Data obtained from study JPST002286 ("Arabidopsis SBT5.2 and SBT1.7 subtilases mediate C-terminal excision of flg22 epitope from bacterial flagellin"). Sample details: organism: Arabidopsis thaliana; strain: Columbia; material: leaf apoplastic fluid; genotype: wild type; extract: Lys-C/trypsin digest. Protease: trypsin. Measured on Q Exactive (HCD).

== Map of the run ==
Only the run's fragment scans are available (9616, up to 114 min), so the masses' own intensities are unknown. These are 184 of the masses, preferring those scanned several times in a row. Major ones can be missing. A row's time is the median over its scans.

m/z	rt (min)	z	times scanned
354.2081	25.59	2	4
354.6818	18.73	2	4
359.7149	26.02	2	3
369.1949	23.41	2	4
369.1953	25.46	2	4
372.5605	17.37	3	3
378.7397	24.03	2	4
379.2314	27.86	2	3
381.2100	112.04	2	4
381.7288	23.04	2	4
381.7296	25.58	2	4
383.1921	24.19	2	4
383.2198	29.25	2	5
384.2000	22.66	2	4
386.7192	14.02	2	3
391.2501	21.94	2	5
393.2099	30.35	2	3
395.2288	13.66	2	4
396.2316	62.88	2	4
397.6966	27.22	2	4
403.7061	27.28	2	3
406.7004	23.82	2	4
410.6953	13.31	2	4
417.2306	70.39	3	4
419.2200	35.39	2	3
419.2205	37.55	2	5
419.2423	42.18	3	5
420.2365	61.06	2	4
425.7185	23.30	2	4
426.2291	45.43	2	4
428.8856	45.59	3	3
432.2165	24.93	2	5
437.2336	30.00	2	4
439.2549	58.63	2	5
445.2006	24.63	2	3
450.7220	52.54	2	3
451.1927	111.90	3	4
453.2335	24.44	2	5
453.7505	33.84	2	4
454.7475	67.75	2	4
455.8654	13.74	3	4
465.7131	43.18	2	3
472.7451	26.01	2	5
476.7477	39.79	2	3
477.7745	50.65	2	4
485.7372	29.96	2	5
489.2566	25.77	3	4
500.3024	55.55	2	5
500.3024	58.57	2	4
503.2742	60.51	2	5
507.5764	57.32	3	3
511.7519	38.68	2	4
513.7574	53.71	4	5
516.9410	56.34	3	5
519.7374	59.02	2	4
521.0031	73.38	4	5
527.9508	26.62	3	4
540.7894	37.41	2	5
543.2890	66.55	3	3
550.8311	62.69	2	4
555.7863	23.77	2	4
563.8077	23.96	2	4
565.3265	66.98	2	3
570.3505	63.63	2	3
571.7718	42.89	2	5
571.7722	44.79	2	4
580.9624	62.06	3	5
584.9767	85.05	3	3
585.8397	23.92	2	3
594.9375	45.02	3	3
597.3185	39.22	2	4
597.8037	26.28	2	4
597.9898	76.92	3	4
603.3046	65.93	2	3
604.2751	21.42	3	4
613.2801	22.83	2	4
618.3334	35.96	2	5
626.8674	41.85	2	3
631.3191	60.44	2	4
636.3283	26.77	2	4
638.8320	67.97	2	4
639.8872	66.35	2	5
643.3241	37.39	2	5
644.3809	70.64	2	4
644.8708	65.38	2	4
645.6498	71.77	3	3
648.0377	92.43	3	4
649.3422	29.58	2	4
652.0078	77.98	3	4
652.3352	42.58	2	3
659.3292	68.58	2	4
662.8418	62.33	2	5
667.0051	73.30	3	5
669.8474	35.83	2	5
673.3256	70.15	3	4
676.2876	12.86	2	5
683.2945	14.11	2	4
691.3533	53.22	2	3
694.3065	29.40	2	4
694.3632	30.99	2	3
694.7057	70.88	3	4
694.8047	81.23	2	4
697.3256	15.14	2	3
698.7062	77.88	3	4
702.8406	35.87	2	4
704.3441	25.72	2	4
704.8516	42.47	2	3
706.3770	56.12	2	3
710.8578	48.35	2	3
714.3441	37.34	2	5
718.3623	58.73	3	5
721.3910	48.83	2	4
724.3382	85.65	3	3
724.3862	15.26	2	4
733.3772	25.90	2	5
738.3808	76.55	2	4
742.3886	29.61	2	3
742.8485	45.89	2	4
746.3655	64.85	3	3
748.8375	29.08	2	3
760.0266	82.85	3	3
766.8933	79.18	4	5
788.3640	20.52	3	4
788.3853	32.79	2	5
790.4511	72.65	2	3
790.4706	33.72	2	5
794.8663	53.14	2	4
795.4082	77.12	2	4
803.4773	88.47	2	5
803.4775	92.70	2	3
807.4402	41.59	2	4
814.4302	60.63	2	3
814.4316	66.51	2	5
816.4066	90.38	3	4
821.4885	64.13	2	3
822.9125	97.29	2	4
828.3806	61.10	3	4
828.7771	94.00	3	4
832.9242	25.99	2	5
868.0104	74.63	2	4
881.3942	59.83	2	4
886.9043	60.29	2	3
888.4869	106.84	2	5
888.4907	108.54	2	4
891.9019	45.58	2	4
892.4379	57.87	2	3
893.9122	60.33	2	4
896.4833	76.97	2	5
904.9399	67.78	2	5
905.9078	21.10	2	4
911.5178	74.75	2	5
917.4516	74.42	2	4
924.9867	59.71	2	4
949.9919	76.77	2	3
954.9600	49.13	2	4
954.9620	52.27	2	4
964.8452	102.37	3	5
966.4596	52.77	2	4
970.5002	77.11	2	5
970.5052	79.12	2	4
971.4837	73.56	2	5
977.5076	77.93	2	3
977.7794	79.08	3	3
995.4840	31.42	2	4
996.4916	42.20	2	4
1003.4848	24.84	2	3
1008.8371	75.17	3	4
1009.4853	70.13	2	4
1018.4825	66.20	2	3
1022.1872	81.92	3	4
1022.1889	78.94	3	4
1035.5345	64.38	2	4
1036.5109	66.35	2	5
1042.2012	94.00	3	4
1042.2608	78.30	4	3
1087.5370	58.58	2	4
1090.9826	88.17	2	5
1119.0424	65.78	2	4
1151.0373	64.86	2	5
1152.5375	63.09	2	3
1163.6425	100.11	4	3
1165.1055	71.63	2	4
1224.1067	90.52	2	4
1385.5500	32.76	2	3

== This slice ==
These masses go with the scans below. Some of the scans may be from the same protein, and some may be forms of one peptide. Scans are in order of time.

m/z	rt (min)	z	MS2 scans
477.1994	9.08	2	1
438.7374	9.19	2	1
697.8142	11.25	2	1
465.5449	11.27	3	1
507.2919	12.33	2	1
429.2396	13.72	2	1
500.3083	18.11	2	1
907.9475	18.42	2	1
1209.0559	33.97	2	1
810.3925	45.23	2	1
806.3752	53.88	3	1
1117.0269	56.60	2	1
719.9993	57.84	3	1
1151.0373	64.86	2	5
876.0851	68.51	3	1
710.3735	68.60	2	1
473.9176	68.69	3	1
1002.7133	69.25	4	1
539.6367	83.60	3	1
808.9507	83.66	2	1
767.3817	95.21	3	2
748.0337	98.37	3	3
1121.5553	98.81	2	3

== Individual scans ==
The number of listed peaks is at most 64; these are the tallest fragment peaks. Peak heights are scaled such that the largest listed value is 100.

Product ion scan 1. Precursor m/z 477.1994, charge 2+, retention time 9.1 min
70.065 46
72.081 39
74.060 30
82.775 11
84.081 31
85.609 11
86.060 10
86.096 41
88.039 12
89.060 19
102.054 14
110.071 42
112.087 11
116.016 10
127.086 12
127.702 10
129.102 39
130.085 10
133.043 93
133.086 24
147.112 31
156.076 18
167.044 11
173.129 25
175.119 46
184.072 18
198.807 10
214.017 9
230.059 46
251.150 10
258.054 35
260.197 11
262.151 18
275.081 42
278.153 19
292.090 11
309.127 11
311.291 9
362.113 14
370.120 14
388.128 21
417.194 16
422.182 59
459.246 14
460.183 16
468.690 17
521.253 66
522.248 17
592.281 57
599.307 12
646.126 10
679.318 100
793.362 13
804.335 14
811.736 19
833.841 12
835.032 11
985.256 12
Peak labels:
175.119: y(1)
262.151: y(2)
422.182: y(3)
521.253: y(4)
592.281: y(5)
679.318: y(6)
793.362: y(7)
275.081: b(2)
362.113: b(3)
258.054: b(2)-NH3
133.043: a(1)
468.690: prec-NH3++
72.081: V immonium
112.087: R-NH3 immonium
Match: C[+57.0215]NSAVC[+57.0215]SR, probability 0.99

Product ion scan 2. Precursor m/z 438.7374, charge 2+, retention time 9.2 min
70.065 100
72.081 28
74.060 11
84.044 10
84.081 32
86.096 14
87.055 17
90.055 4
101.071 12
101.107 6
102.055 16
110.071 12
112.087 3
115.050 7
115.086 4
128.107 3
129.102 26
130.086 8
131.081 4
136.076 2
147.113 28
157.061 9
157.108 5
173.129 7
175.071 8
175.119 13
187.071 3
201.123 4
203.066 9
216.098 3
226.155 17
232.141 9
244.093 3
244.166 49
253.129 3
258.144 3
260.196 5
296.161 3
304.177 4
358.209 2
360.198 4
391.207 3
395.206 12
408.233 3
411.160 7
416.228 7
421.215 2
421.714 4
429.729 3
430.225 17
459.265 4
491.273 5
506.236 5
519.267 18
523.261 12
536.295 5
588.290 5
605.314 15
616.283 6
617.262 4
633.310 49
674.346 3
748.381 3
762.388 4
Peak labels:
147.113: y(1)
244.166: y(2)
358.209: y(3)
304.177: b(2)
391.207: b(3)
519.267: b(4)
633.310: b(5)
129.102: y(1)-H2O
130.086: y(1)-NH3
226.155: y(2)-H2O
616.283: b(5)-NH3
491.273: a(4)
605.314: a(5)
429.729: prec-H2O++
430.225: prec-NH3++
216.098: internal SQ
70.065: P immonium
84.044: Q-NH3 immonium
84.081: K-NH3 immonium
87.055: N immonium
101.071: Q immonium
101.107: K immonium
112.087: R-NH3 immonium
Match: RFSQNPK, probability 0.95

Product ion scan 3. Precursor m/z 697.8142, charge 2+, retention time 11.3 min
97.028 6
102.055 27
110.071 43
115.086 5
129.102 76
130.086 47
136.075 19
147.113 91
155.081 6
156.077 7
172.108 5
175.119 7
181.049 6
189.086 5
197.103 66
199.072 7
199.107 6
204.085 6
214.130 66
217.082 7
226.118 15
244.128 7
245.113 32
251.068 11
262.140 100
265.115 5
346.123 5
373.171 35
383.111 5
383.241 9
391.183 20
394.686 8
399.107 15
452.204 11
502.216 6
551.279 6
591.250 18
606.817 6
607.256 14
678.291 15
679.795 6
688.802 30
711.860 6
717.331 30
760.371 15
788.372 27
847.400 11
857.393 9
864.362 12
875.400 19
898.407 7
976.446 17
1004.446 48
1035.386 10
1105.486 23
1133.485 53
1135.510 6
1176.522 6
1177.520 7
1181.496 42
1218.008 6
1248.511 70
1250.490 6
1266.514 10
Peak labels:
147.113: y(1)
262.140: y(2)
391.183: y(3)
607.256: y(5)
678.291: y(6)
864.362: y(8)
1181.496: y(11)
591.250: y(11)++
214.130: b(2)
717.331: b(7)
788.372: b(8)
394.686: b(8)++
875.400: b(9)
1004.446: b(10)
1133.485: b(11)
1248.511: b(12)
129.102: y(1)-H2O
130.086: y(1)-NH3
244.128: y(2)-H2O
245.113: y(2)-NH3
373.171: y(3)-H2O
502.216: y(4)-H2O
197.103: b(2)-NH3
857.393: b(9)-H2O
760.371: a(8)
847.400: a(9)
976.446: a(10)
1105.486: a(11)
688.802: prec-H2O++
155.081: internal PG
189.086: internal SE-CO
199.072: internal SE-H2O
217.082: internal SE
346.123: internal SEE
102.055: E immonium
136.075: Y immonium
Match: GRPGYGEASEEDK, probability 0.99

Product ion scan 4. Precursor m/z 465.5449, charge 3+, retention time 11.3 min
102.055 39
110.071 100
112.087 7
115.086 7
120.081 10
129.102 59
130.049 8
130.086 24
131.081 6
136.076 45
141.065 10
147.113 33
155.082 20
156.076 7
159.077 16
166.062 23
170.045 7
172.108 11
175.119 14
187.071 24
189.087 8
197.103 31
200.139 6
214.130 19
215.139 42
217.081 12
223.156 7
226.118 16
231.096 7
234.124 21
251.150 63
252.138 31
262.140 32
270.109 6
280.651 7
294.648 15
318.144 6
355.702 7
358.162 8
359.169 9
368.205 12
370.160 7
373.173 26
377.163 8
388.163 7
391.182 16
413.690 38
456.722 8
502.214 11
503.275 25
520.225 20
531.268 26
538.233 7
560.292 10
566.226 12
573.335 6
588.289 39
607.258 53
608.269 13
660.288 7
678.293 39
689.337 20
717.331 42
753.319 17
The same neutral mass as scan 3, at another charge and at about the same time. Shared peaks include scan 3's b(2), b(7), y(1), y(2), y(3), y(5) and y(6).
Peak labels:
147.113: y(1)
262.140: y(2)
391.182: y(3)
520.225: y(4)
607.258: y(5)
678.293: y(6)
214.130: b(2)
368.205: b(4)
531.268: b(5)
588.289: b(6)
294.648: b(6)++
717.331: b(7)
359.169: b(7)++
129.102: y(1)-H2O
130.086: y(1)-NH3
373.173: y(3)-H2O
502.214: y(4)-H2O
660.288: y(6)-H2O
197.103: b(2)-NH3
503.275: a(5)
560.292: a(6)
689.337: a(7)
318.144: internal PGY
102.055: E immonium
112.087: R-NH3 immonium
136.076: Y immonium
Match: GRPGYGEASEEDK, probability 0.99

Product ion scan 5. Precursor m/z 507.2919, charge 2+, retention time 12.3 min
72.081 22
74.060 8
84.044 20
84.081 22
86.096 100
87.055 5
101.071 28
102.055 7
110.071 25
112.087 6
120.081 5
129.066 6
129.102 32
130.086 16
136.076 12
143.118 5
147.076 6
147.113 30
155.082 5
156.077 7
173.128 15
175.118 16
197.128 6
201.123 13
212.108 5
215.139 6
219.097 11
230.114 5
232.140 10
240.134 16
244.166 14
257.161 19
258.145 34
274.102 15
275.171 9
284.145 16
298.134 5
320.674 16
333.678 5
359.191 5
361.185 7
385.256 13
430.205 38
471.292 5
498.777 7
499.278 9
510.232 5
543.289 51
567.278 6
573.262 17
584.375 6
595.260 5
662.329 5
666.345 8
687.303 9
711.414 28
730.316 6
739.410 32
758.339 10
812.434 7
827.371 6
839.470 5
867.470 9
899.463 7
Peak labels:
147.113: y(1)
275.171: y(2)
471.292: y(4)
584.375: y(5)
430.205: b(4)
543.289: b(5)
320.674: b(6)++
739.410: b(7)
867.470: b(8)
129.102: y(1)-H2O
130.086: y(1)-NH3
257.161: y(2)-H2O
258.145: y(2)-NH3
839.470: y(8)-H2O
711.414: a(7)
498.777: prec-NH3++
197.128: internal PV
274.102: internal TGD
72.081: V immonium
74.060: T immonium
84.044: Q-NH3 immonium
84.081: K-NH3 immonium
86.096: L/I immonium
101.071: Q immonium
112.087: R-NH3 immonium
Match: RTGDLPVQK, probability 0.99

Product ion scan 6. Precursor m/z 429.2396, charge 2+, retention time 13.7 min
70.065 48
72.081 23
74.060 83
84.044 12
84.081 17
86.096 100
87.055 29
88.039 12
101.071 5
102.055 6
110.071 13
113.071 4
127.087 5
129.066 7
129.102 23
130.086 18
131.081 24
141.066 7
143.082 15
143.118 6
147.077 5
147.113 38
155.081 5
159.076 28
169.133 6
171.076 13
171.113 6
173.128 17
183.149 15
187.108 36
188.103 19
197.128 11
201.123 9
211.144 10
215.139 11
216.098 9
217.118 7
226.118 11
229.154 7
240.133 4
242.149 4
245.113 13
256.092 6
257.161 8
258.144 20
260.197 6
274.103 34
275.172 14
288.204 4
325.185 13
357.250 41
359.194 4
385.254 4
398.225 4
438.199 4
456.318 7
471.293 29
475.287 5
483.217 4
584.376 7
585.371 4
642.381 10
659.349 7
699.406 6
Relative to scan 5, this peptide measures about 156.10 Da lighter. Shared peaks include scan 5's y(1), y(2), y(4) and y(5). Shifted by that mass: that scan's b(4) to 274.103 (b(3) here).
Peak labels:
147.113: y(1)
275.172: y(2)
471.293: y(4)
584.376: y(5)
699.406: y(6)
159.076: b(2)
274.103: b(3)
129.102: y(1)-H2O
130.086: y(1)-NH3
257.161: y(2)-H2O
258.144: y(2)-NH3
141.066: b(2)-H2O
256.092: b(3)-H2O
74.060: a(1)
131.081: a(2)
169.133: internal PV-CO
183.149: internal LP-CO
197.128: internal PV
211.144: internal LP
325.185: internal PVQ
70.065: P immonium
72.081: V immonium
84.044: Q-NH3 immonium
84.081: K-NH3 immonium
86.096: L/I immonium
88.039: D immonium
101.071: Q immonium
Match: TGDLPVQK, probability 0.99

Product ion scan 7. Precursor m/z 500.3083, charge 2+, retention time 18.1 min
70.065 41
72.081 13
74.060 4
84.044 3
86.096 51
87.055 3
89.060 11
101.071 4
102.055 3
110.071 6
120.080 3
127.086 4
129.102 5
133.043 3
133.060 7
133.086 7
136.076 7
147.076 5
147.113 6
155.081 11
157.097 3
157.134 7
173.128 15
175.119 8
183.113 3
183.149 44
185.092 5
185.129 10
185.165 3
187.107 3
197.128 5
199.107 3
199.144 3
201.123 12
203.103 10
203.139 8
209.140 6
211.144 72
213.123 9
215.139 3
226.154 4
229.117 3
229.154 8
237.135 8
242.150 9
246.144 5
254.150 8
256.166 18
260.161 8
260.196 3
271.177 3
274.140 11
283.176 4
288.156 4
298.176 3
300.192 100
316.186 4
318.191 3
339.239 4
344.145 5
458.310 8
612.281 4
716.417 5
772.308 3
Peak labels: nothing assigned
Match: unidentified

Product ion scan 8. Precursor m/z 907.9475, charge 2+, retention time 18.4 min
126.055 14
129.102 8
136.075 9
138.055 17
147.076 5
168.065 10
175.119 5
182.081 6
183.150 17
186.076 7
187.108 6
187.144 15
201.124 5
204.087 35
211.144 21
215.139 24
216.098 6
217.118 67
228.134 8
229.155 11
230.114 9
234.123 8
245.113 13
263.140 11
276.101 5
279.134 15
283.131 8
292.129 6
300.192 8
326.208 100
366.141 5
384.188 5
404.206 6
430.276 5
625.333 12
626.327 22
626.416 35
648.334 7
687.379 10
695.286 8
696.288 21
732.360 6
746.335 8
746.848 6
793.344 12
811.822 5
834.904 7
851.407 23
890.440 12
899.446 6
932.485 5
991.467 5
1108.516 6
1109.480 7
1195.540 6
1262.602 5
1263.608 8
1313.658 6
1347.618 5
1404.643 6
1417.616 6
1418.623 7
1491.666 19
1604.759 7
Peak labels:
732.360: y(6)
1347.618: y(13)
1404.643: y(14)
1491.666: y(15)
746.335: y(15)++
1604.759: y(16)
851.407: y(17)++
211.144: b(2)
834.904: b(17)++
129.102: y(1)-H2O
245.113: y(2)-NH3
183.150: a(2)
899.446: prec-NH3++
Match: LPISGGGSGVEEQRGEDK, probability 0.90

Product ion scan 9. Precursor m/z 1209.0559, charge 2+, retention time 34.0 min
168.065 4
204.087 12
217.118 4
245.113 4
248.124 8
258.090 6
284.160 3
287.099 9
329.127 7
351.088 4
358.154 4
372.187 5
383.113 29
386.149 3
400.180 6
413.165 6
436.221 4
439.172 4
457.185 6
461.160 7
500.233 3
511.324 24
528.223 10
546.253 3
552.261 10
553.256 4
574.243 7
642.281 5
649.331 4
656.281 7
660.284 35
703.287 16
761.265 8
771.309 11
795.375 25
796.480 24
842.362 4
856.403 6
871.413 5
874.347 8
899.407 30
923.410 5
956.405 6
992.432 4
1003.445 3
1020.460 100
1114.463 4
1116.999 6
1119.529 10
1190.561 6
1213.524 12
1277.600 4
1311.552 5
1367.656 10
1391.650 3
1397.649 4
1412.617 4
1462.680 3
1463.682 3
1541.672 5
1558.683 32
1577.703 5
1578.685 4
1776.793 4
Peak labels:
649.331: y(5)
923.410: y(8)
1020.460: y(9)
1119.529: y(10)
1190.561: y(11)
1277.600: y(12)
1391.650: y(13)
1462.680: y(14)
1577.703: y(15)
1776.793: y(17)
1116.999: y(22)++
1397.649: b(15)
1003.445: y(9)-NH3
552.261: b(6)-H2O
329.127: internal APC[+57.0215]
372.187: internal NSAV
386.149: internal PC[+57.0215]AG
457.185: internal PC[+57.0215]AGA
528.223: internal PC[+57.0215]AGAA
1463.682: y(14) 13C
Match: LAPC[+57.0215]AGAAQDANSAVPGGC[+57.0215]C[+57.0215]TQIK, probability 0.90

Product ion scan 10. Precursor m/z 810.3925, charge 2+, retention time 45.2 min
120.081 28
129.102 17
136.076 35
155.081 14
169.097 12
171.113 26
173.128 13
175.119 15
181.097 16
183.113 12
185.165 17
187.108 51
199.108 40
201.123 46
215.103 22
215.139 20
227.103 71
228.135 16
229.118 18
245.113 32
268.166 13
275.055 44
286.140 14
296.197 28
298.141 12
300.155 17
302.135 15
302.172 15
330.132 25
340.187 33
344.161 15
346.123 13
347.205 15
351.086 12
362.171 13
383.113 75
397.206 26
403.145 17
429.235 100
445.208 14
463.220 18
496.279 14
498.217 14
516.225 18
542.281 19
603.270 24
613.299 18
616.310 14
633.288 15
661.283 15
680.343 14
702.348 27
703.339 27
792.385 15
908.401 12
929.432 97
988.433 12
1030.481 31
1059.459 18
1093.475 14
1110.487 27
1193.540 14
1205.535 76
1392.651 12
Peak labels:
908.401: y(7)
1205.535: y(10)
603.270: y(10)++
201.123: b(2)
129.102: y(1)-H2O
183.113: b(2)-H2O
296.197: b(3)-H2O
173.128: a(2)
Match: ISLTPAEIEEC[+57.0215]ETK, probability 0.60

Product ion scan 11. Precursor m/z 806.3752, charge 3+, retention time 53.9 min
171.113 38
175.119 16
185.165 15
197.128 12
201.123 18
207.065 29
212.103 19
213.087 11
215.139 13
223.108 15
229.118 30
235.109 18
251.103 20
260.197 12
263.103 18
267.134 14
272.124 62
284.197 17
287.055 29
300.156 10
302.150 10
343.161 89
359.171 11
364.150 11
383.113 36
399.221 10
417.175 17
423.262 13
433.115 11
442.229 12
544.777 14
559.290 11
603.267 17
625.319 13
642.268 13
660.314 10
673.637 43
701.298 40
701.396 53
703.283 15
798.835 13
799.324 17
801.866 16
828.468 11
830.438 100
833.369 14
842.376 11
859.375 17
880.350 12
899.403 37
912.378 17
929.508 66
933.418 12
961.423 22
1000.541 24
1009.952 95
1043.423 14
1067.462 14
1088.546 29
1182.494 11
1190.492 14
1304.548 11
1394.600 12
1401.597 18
Peak labels:
260.197: y(2)
423.262: y(3)
625.319: y(5)
801.866: y(13)++
859.375: y(14)++
961.423: y(16)++
1009.952: y(17)++
1067.462: y(18)++
171.113: b(2)
284.197: b(3)
399.221: b(4)
Match: GIIDPGFDC[+57.0215]QTYGRPDSDYLK, probability 0.90

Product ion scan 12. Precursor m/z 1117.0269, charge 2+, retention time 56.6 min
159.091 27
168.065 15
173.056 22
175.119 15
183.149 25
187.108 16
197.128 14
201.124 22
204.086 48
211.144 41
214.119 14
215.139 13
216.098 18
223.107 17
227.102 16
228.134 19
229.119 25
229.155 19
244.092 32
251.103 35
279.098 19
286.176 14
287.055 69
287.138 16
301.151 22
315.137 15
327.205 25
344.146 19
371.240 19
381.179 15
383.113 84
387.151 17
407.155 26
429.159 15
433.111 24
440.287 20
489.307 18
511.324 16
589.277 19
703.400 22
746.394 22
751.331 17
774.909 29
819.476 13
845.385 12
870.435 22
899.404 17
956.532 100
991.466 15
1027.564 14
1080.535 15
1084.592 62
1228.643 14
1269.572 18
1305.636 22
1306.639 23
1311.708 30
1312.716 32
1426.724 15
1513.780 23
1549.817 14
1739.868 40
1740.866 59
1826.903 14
Peak labels:
175.119: y(1)
371.240: y(3)
746.394: y(7)
956.532: y(9)
1027.564: y(10)
1084.592: y(11)
1311.708: y(14)
1426.724: y(15)
1513.780: y(16)
1739.868: y(18)
870.435: y(18)++
1826.903: y(19)
244.092: b(2)
407.155: b(3)
216.098: a(2)
228.134: internal GGL
429.159: internal PESD
1312.716: y(14) 13C
1740.866: y(18) 13C
Match: NEYSPESDGGLGAPLGGNFPVR, probability 0.99

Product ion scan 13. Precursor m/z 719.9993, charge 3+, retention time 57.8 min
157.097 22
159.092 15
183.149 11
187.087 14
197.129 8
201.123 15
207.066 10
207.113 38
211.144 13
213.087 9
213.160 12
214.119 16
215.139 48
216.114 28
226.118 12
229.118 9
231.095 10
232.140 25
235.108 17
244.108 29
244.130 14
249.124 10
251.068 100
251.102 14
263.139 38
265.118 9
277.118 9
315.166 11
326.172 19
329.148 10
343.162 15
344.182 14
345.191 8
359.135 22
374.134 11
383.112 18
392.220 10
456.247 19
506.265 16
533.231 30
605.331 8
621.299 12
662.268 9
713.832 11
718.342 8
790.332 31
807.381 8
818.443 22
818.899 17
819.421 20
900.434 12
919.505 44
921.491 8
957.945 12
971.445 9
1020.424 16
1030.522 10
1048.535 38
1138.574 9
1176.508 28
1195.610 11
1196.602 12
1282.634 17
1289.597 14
Peak labels:
232.140: y(2)
533.231: y(5)
662.268: y(6)
790.332: y(8)
1020.424: y(10)
1176.508: y(12)
1289.597: y(13)
713.832: y(14)++
818.899: y(16)++
900.434: y(17)++
957.945: y(18)++
244.108: b(2)
359.135: b(3)
1138.574: b(10)
216.114: a(2)
159.092: W immonium
Match: GWDYPLHLGVTEAGEGEDGR, probability 0.99

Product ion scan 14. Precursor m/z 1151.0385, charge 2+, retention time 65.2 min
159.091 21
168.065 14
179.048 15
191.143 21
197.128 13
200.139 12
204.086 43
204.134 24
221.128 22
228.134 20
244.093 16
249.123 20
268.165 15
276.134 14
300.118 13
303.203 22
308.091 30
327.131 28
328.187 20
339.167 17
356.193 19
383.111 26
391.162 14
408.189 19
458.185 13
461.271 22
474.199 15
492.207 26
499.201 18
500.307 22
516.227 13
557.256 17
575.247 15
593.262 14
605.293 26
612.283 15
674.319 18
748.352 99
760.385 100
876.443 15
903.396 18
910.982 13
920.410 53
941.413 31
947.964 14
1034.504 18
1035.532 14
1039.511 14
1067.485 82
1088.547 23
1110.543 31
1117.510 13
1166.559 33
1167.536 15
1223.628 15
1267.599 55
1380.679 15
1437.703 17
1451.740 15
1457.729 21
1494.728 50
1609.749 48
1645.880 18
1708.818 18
Peak labels:
204.134: y(2)
303.203: y(3)
461.271: y(5)
760.385: y(8)
920.410: y(9)
1067.485: y(10)
1166.559: y(11)
1267.599: y(12)
1380.679: y(13)
1437.703: y(14)
1494.728: y(15)
1609.749: y(16)
1708.818: y(17)
249.123: b(2)
492.207: b(4)
593.262: b(5)
474.199: b(4)-H2O
575.247: b(5)-H2O
674.319: b(6)-H2O
1117.510: b(11)-H2O
221.128: a(2)
228.134: internal GGL
244.093: internal QD
276.134: internal FQ
300.118: internal PSD
391.162: internal FQD
458.185: internal PSDSA
557.256: internal PSDSAV
Match: TFQDTVDGGLTVFC[+57.0215]PSDSAVGK, probability 0.99

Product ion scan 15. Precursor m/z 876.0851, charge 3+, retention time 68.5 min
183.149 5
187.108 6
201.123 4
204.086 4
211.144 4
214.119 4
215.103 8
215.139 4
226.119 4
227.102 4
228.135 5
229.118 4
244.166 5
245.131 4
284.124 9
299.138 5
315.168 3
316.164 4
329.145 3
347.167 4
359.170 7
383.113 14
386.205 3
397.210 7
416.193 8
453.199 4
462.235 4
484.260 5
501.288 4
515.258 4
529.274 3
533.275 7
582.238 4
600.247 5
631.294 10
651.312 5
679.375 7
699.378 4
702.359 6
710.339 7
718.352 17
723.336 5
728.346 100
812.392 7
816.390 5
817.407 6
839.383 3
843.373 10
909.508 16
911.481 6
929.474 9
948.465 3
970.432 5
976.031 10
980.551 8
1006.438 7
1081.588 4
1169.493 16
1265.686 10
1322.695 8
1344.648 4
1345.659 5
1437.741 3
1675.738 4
Peak labels:
631.294: y(5)
728.346: y(6)
843.373: y(7)
1006.438: y(8)
1169.493: y(9)
462.235: b(4)
533.275: b(5)
816.390: b(8)
929.474: b(9)
1344.648: b(13)
710.339: y(6)-H2O
316.164: b(3)-H2O
515.258: b(5)-H2O
226.119: internal APG
284.124: internal PGE
315.168: internal SVQ
359.170: internal PFN
386.205: internal SVQA
397.210: internal PGEI
416.193: internal PFNG
453.199: internal PPEE
529.274: internal PFNGI
582.238: internal PPEEE
1345.659: b(13) 13C
Match: FSVQAPGEIPFNGIYYDPPEEEK, probability 0.90
Probable co-eluting peptide: VDVNGPSTAPIYEFLK/2 at m/z 875.46, with b(2) 215.103, y(7) 909.508, y(8) 980.551, y(9) 1081.588, y(11) 1265.686, y(12) 1322.695

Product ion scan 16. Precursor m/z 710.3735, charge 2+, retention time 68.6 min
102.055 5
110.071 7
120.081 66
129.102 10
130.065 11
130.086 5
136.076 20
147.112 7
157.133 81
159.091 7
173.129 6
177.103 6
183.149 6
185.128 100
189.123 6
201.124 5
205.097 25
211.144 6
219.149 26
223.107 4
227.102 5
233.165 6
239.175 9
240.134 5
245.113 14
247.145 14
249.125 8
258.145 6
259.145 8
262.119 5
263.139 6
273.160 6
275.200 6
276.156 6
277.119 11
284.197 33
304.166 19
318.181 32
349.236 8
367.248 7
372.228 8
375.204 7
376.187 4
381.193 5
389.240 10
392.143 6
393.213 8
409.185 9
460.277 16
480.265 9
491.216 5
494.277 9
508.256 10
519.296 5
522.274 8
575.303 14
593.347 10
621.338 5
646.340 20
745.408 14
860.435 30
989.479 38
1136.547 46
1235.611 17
Peak labels:
147.112: y(1)
276.156: y(2)
389.240: y(3)
460.277: y(4)
575.303: y(5)
646.340: y(6)
745.408: y(7)
860.435: y(8)
989.479: y(9)
1136.547: y(10)
1235.611: y(11)
185.128: b(2)
284.197: b(3)
129.102: y(1)-H2O
130.086: y(1)-NH3
258.145: y(2)-H2O
157.133: a(2)
219.149: internal VF-CO
247.145: internal VF
249.125: internal FE-CO
277.119: internal FE
376.187: internal VFE
392.143: internal FED
491.216: internal VFED
102.055: E immonium
120.081: F immonium
Match: AIVFEDVADALEK, probability 0.99

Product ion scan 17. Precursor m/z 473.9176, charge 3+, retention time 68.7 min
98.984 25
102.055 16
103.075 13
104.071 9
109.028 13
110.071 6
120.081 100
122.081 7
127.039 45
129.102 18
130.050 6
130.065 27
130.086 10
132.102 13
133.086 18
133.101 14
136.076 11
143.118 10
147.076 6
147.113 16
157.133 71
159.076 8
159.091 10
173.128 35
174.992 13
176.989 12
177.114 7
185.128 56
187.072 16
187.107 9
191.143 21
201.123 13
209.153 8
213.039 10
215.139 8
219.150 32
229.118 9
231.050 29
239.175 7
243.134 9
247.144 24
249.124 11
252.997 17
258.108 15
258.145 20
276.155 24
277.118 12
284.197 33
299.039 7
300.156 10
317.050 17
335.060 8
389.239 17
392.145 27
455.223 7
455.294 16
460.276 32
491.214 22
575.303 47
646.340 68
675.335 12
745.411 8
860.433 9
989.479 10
The same neutral mass as scan 16, in a different charge state and at about the same time. Recurring here: scan 16's y(2), y(3), y(4), y(5), y(6), y(7), y(8) and y(9).
Peak labels:
147.113: y(1)
276.155: y(2)
389.239: y(3)
460.276: y(4)
575.303: y(5)
646.340: y(6)
745.411: y(7)
860.433: y(8)
989.479: y(9)
185.128: b(2)
284.197: b(3)
675.335: b(6)
129.102: y(1)-H2O
130.086: y(1)-NH3
258.145: y(2)-H2O
157.133: a(2)
159.076: internal AD-CO
187.072: internal AD
215.139: internal LE-CO
219.150: internal VF-CO
243.134: internal LE
247.144: internal VF
249.124: internal FE-CO
258.108: internal ADA
277.118: internal FE
300.156: internal DAL
392.145: internal FED
491.214: internal VFED
102.055: E immonium
120.081: F immonium
Match: AIVFEDVADALEK, probability 0.99

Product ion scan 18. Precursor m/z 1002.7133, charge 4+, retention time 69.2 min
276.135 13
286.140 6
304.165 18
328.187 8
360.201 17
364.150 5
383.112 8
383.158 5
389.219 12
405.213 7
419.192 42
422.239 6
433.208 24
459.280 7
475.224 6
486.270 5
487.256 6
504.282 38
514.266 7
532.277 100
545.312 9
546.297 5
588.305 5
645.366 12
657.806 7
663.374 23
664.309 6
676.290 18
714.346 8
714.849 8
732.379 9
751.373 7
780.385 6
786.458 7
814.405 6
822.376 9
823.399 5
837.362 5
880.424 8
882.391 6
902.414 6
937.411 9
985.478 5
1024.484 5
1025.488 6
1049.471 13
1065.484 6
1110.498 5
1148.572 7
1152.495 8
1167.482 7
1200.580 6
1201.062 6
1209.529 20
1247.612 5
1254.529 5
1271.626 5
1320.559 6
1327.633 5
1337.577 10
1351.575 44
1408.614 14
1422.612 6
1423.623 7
Peak labels:
360.201: y(3)
475.224: y(4)
588.305: y(5)
751.373: y(6)
880.424: y(7)
1167.482: y(10)
1254.529: y(11)
1351.575: y(12)
676.290: y(12)++
1422.612: y(13)
1049.471: b(9)
823.399: b(15)++
1024.484: b(19)++
1327.633: b(25)++
286.140: y(5)-NH3++
657.806: b(12)-H2O++
714.346: b(13)-H2O++
714.849: b(13)-NH3++
814.405: b(15)-H2O++
1065.484: b(20)-NH3++
1423.623: y(13) 13C
Match: ETHHESLNTPVSLLSGTEDVTSTFAPSGDDEYLDGQR as its M+3 isotope, probability 0.90

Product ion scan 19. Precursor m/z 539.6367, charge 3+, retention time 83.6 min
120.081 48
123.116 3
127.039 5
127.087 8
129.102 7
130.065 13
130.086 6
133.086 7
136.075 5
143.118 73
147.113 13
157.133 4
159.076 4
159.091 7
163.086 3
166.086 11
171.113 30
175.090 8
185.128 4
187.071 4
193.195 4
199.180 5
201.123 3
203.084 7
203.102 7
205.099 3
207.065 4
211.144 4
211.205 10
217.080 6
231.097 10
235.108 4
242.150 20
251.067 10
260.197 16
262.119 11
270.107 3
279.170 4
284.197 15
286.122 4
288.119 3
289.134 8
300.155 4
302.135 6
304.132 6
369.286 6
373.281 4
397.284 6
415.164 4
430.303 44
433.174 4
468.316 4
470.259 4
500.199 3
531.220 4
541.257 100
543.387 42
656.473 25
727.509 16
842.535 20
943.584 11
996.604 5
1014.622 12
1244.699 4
Peak labels:
147.113: y(1)
260.197: y(2)
373.281: y(3)
430.303: y(4)
543.387: y(5)
656.473: y(6)
727.509: y(7)
842.535: y(8)
943.584: y(9)
1014.622: y(10)
1244.699: y(12)
171.113: b(2)
242.150: b(3)
129.102: y(1)-H2O
130.086: y(1)-NH3
996.604: y(10)-H2O
143.118: a(2)
157.133: internal IA-CO
159.076: internal DA-CO
175.090: internal AM-CO
185.128: internal IA
187.071: internal DA
203.084: internal AM
203.102: internal TE-CO
217.080: internal TD
231.097: internal TE
270.107: internal ATD-H2O
284.197: internal LIG
286.122: internal AMT-H2O
288.119: internal ATD
300.155: internal DAL
302.135: internal TEA
304.132: internal AMT
397.284: internal LIGL
433.174: internal AMTE
Match: GIAMTEATDALIGLIK, probability 0.99

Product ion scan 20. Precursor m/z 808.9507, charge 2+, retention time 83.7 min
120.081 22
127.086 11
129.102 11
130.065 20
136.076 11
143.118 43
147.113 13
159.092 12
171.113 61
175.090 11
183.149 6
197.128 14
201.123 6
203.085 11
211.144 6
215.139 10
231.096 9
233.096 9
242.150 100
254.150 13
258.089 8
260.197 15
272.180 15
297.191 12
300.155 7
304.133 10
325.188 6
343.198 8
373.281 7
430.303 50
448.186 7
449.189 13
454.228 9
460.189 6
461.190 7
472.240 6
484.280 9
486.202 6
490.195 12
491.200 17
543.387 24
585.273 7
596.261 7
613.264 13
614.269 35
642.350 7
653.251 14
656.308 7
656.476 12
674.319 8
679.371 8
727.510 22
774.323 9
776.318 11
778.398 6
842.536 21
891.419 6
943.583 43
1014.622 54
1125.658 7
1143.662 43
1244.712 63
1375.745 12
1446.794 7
The same neutral mass as scan 19, in a different charge state and at about the same time. Shared peaks include that scan's y(4), y(5), y(6), y(7), y(8), y(9), y(10) and y(12).
Peak labels:
147.113: y(1)
260.197: y(2)
373.281: y(3)
430.303: y(4)
543.387: y(5)
656.476: y(6)
727.510: y(7)
842.536: y(8)
943.583: y(9)
1014.622: y(10)
1143.662: y(11)
1244.712: y(12)
1375.745: y(13)
1446.794: y(14)
171.113: b(2)
242.150: b(3)
674.319: b(7)
129.102: y(1)-H2O
1125.658: y(11)-H2O
679.371: y(13)-H2O++
585.273: b(6)-H2O
656.308: b(7)-H2O
143.118: a(2)
175.090: internal AM-CO
203.085: internal AM
231.096: internal TE
233.096: internal MT
300.155: internal DAL
304.133: internal AMT
Match: GIAMTEATDALIGLIK, probability 0.99

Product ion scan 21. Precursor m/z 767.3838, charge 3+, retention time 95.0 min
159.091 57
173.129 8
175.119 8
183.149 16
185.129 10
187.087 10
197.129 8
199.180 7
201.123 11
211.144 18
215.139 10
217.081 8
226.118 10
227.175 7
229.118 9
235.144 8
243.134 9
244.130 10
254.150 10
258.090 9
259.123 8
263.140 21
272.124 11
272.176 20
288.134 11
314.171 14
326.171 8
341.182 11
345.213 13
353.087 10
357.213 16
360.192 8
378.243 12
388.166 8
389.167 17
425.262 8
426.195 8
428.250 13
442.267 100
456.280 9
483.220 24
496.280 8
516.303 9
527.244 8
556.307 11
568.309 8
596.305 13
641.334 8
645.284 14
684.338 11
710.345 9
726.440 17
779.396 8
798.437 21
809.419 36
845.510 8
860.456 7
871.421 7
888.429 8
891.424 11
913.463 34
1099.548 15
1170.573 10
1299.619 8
Peak labels:
345.213: y(3)
442.267: y(4)
556.307: y(5)
798.437: y(7)
913.463: y(8)
1099.548: y(9)
1170.573: y(10)
1299.619: y(11)
185.129: b(2)
888.429: b(8)
684.338: b(7)-H2O
314.171: internal IEA
159.091: W immonium
Match: LADAMVTWIEAWDELNPPTK, probability 0.99

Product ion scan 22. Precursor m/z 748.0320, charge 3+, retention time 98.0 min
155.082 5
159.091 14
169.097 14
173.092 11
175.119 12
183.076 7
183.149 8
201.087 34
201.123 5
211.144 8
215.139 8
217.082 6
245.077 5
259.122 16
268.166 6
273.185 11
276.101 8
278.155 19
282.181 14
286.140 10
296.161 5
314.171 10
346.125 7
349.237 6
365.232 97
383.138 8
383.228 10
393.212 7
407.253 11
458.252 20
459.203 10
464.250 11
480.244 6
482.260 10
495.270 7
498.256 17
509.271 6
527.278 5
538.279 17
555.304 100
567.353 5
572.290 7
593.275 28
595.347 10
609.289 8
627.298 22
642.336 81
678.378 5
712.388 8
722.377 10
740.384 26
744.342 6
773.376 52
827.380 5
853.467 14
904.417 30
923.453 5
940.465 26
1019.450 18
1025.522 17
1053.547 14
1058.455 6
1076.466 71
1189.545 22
Peak labels:
175.119: y(1)
458.252: y(3)
555.304: y(4)
278.155: y(4)++
642.336: y(5)
773.376: y(6)
904.417: y(7)
1019.450: y(8)
1076.466: y(9)
1189.545: y(10)
201.087: b(2)
314.171: b(3)
482.260: b(5)
595.347: b(6)
940.465: b(9)
1053.547: b(10)
538.279: y(4)-NH3
1058.455: y(9)-H2O
183.076: b(2)-H2O
296.161: b(3)-H2O
393.212: b(4)-H2O
464.250: b(5)-H2O
678.378: b(7)-H2O
173.092: a(2)
567.353: a(6)
169.097: internal PA
183.149: internal LP-CO
211.144: internal LP
215.139: internal LT
217.082: internal TD
245.077: internal DE
282.181: internal ALP
286.140: internal IGD
346.125: internal TDE
383.228: internal PALT
498.256: internal PALTD
627.298: internal PALTDE
159.091: W immonium
Match: EALPALTDELIGDMMSPPWR, probability 0.99

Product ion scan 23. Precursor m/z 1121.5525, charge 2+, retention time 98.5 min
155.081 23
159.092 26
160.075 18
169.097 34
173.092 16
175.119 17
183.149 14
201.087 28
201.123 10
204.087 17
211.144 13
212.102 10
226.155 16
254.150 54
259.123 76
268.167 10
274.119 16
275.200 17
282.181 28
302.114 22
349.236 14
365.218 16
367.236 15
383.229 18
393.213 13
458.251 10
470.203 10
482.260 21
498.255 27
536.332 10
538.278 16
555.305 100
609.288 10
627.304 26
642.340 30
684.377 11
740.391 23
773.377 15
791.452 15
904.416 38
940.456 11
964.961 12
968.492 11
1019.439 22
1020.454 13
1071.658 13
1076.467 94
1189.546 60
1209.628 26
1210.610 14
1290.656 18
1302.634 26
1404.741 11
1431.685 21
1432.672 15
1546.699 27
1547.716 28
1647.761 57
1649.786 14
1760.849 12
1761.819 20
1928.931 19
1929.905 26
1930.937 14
The same neutral mass as scan 22, in a different charge state and at about the same time. The peaks in common include scan 22's y(3), y(4), y(5), y(6), y(7), y(8), y(9) and y(10).
Peak labels:
175.119: y(1)
458.251: y(3)
555.305: y(4)
642.340: y(5)
773.377: y(6)
904.416: y(7)
1019.439: y(8)
1076.467: y(9)
1189.546: y(10)
1302.634: y(11)
1431.685: y(12)
1546.699: y(13)
1647.761: y(14)
1760.849: y(15)
1928.931: y(17)
964.961: y(17)++
201.087: b(2)
482.260: b(5)
940.456: b(9)
538.278: y(4)-NH3
393.213: b(4)-H2O
173.092: a(2)
169.097: internal PA
183.149: internal LP-CO
211.144: internal LP
282.181: internal ALP
383.229: internal PALT
498.255: internal PALTD
159.092: W immonium
1547.716: y(13) 13C
Match: EALPALTDELIGDMMSPPWR, probability 0.99

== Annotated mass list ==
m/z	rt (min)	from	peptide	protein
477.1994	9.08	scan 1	C[+57.0215]NSAVC[+57.0215]SR	hypothetical protein (A0A7G2DS41)
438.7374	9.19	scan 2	RFSQNPK	At3g53980 (Q9M329)
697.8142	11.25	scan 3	GRPGYGEASEEDK	RD29A
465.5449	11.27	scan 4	GRPGYGEASEEDK	RD29A
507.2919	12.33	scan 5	RTGDLPVQK	ISPG
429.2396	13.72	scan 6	TGDLPVQK	ISPG
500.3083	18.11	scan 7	unassigned	-
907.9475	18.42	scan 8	LPISGGGSGVEEQRGEDK	RD29A
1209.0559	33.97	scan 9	LAPC[+57.0215]AGAAQDANSAVPGGC[+57.0215]C[+57.0215]TQIK	At3g53980 (Q9M329)
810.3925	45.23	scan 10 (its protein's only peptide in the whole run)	ISLTPAEIEEC[+57.0215]ETK (uncertain)	GATC, if the peptide is right (rests on one peptide)
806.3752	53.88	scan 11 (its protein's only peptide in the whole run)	GIIDPGFDC[+57.0215]QTYGRPDSDYLK	TBL45 (rests on one peptide)
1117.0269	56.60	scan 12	NEYSPESDGGLGAPLGGNFPVR	RD29A
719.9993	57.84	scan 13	GWDYPLHLGVTEAGEGEDGR	ISPG
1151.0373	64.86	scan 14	TFQDTVDGGLTVFC[+57.0215]PSDSAVGK	FLA2
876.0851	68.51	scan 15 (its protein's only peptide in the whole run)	FSVQAPGEIPFNGIYYDPPEEEK	SBE2.2 (rests on one peptide)
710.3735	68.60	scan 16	AIVFEDVADALEK	At5g53850
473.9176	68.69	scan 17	AIVFEDVADALEK	At5g53850
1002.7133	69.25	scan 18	ETHHESLNTPVSLLSGTEDVTSTFAPSGDDEYLDGQR as its M+3 isotope	RD29A
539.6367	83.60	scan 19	GIAMTEATDALIGLIK	ISPG
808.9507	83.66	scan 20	GIAMTEATDALIGLIK	ISPG
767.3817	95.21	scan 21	LADAMVTWIEAWDELNPPTK	RGP1
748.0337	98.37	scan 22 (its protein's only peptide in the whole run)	EALPALTDELIGDMMSPPWR	CYN (rests on one peptide)
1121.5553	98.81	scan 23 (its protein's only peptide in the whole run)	EALPALTDELIGDMMSPPWR	CYN (rests on one peptide)

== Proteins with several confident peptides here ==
- Scans 2 and 9: 2 peptides of At3g53980 (F5K20_280, Q9M329, Arabidopsis thaliana). These scans cover residues 39-69 of its 114 residues.
- Scans 3, 4, 8, 12 and 18: 4 peptides of Low-temperature-induced 78 kDa protein (RD29A, Q06738, Arabidopsis thaliana). These scans cover residues 163-199, 381-402, 432-444 and 554-571 of its 710 residues.
- Scans 5, 6, 13, 19 and 20: 4 peptides of 4-hydroxy-3-methylbut-2-en-1-yl diphosphate synthase (ferredoxin), chloroplastic (ISPG, F4K0E8, Arabidopsis thaliana). These scans cover residues 303-322, 389-397 and 713-728 of its 741 residues.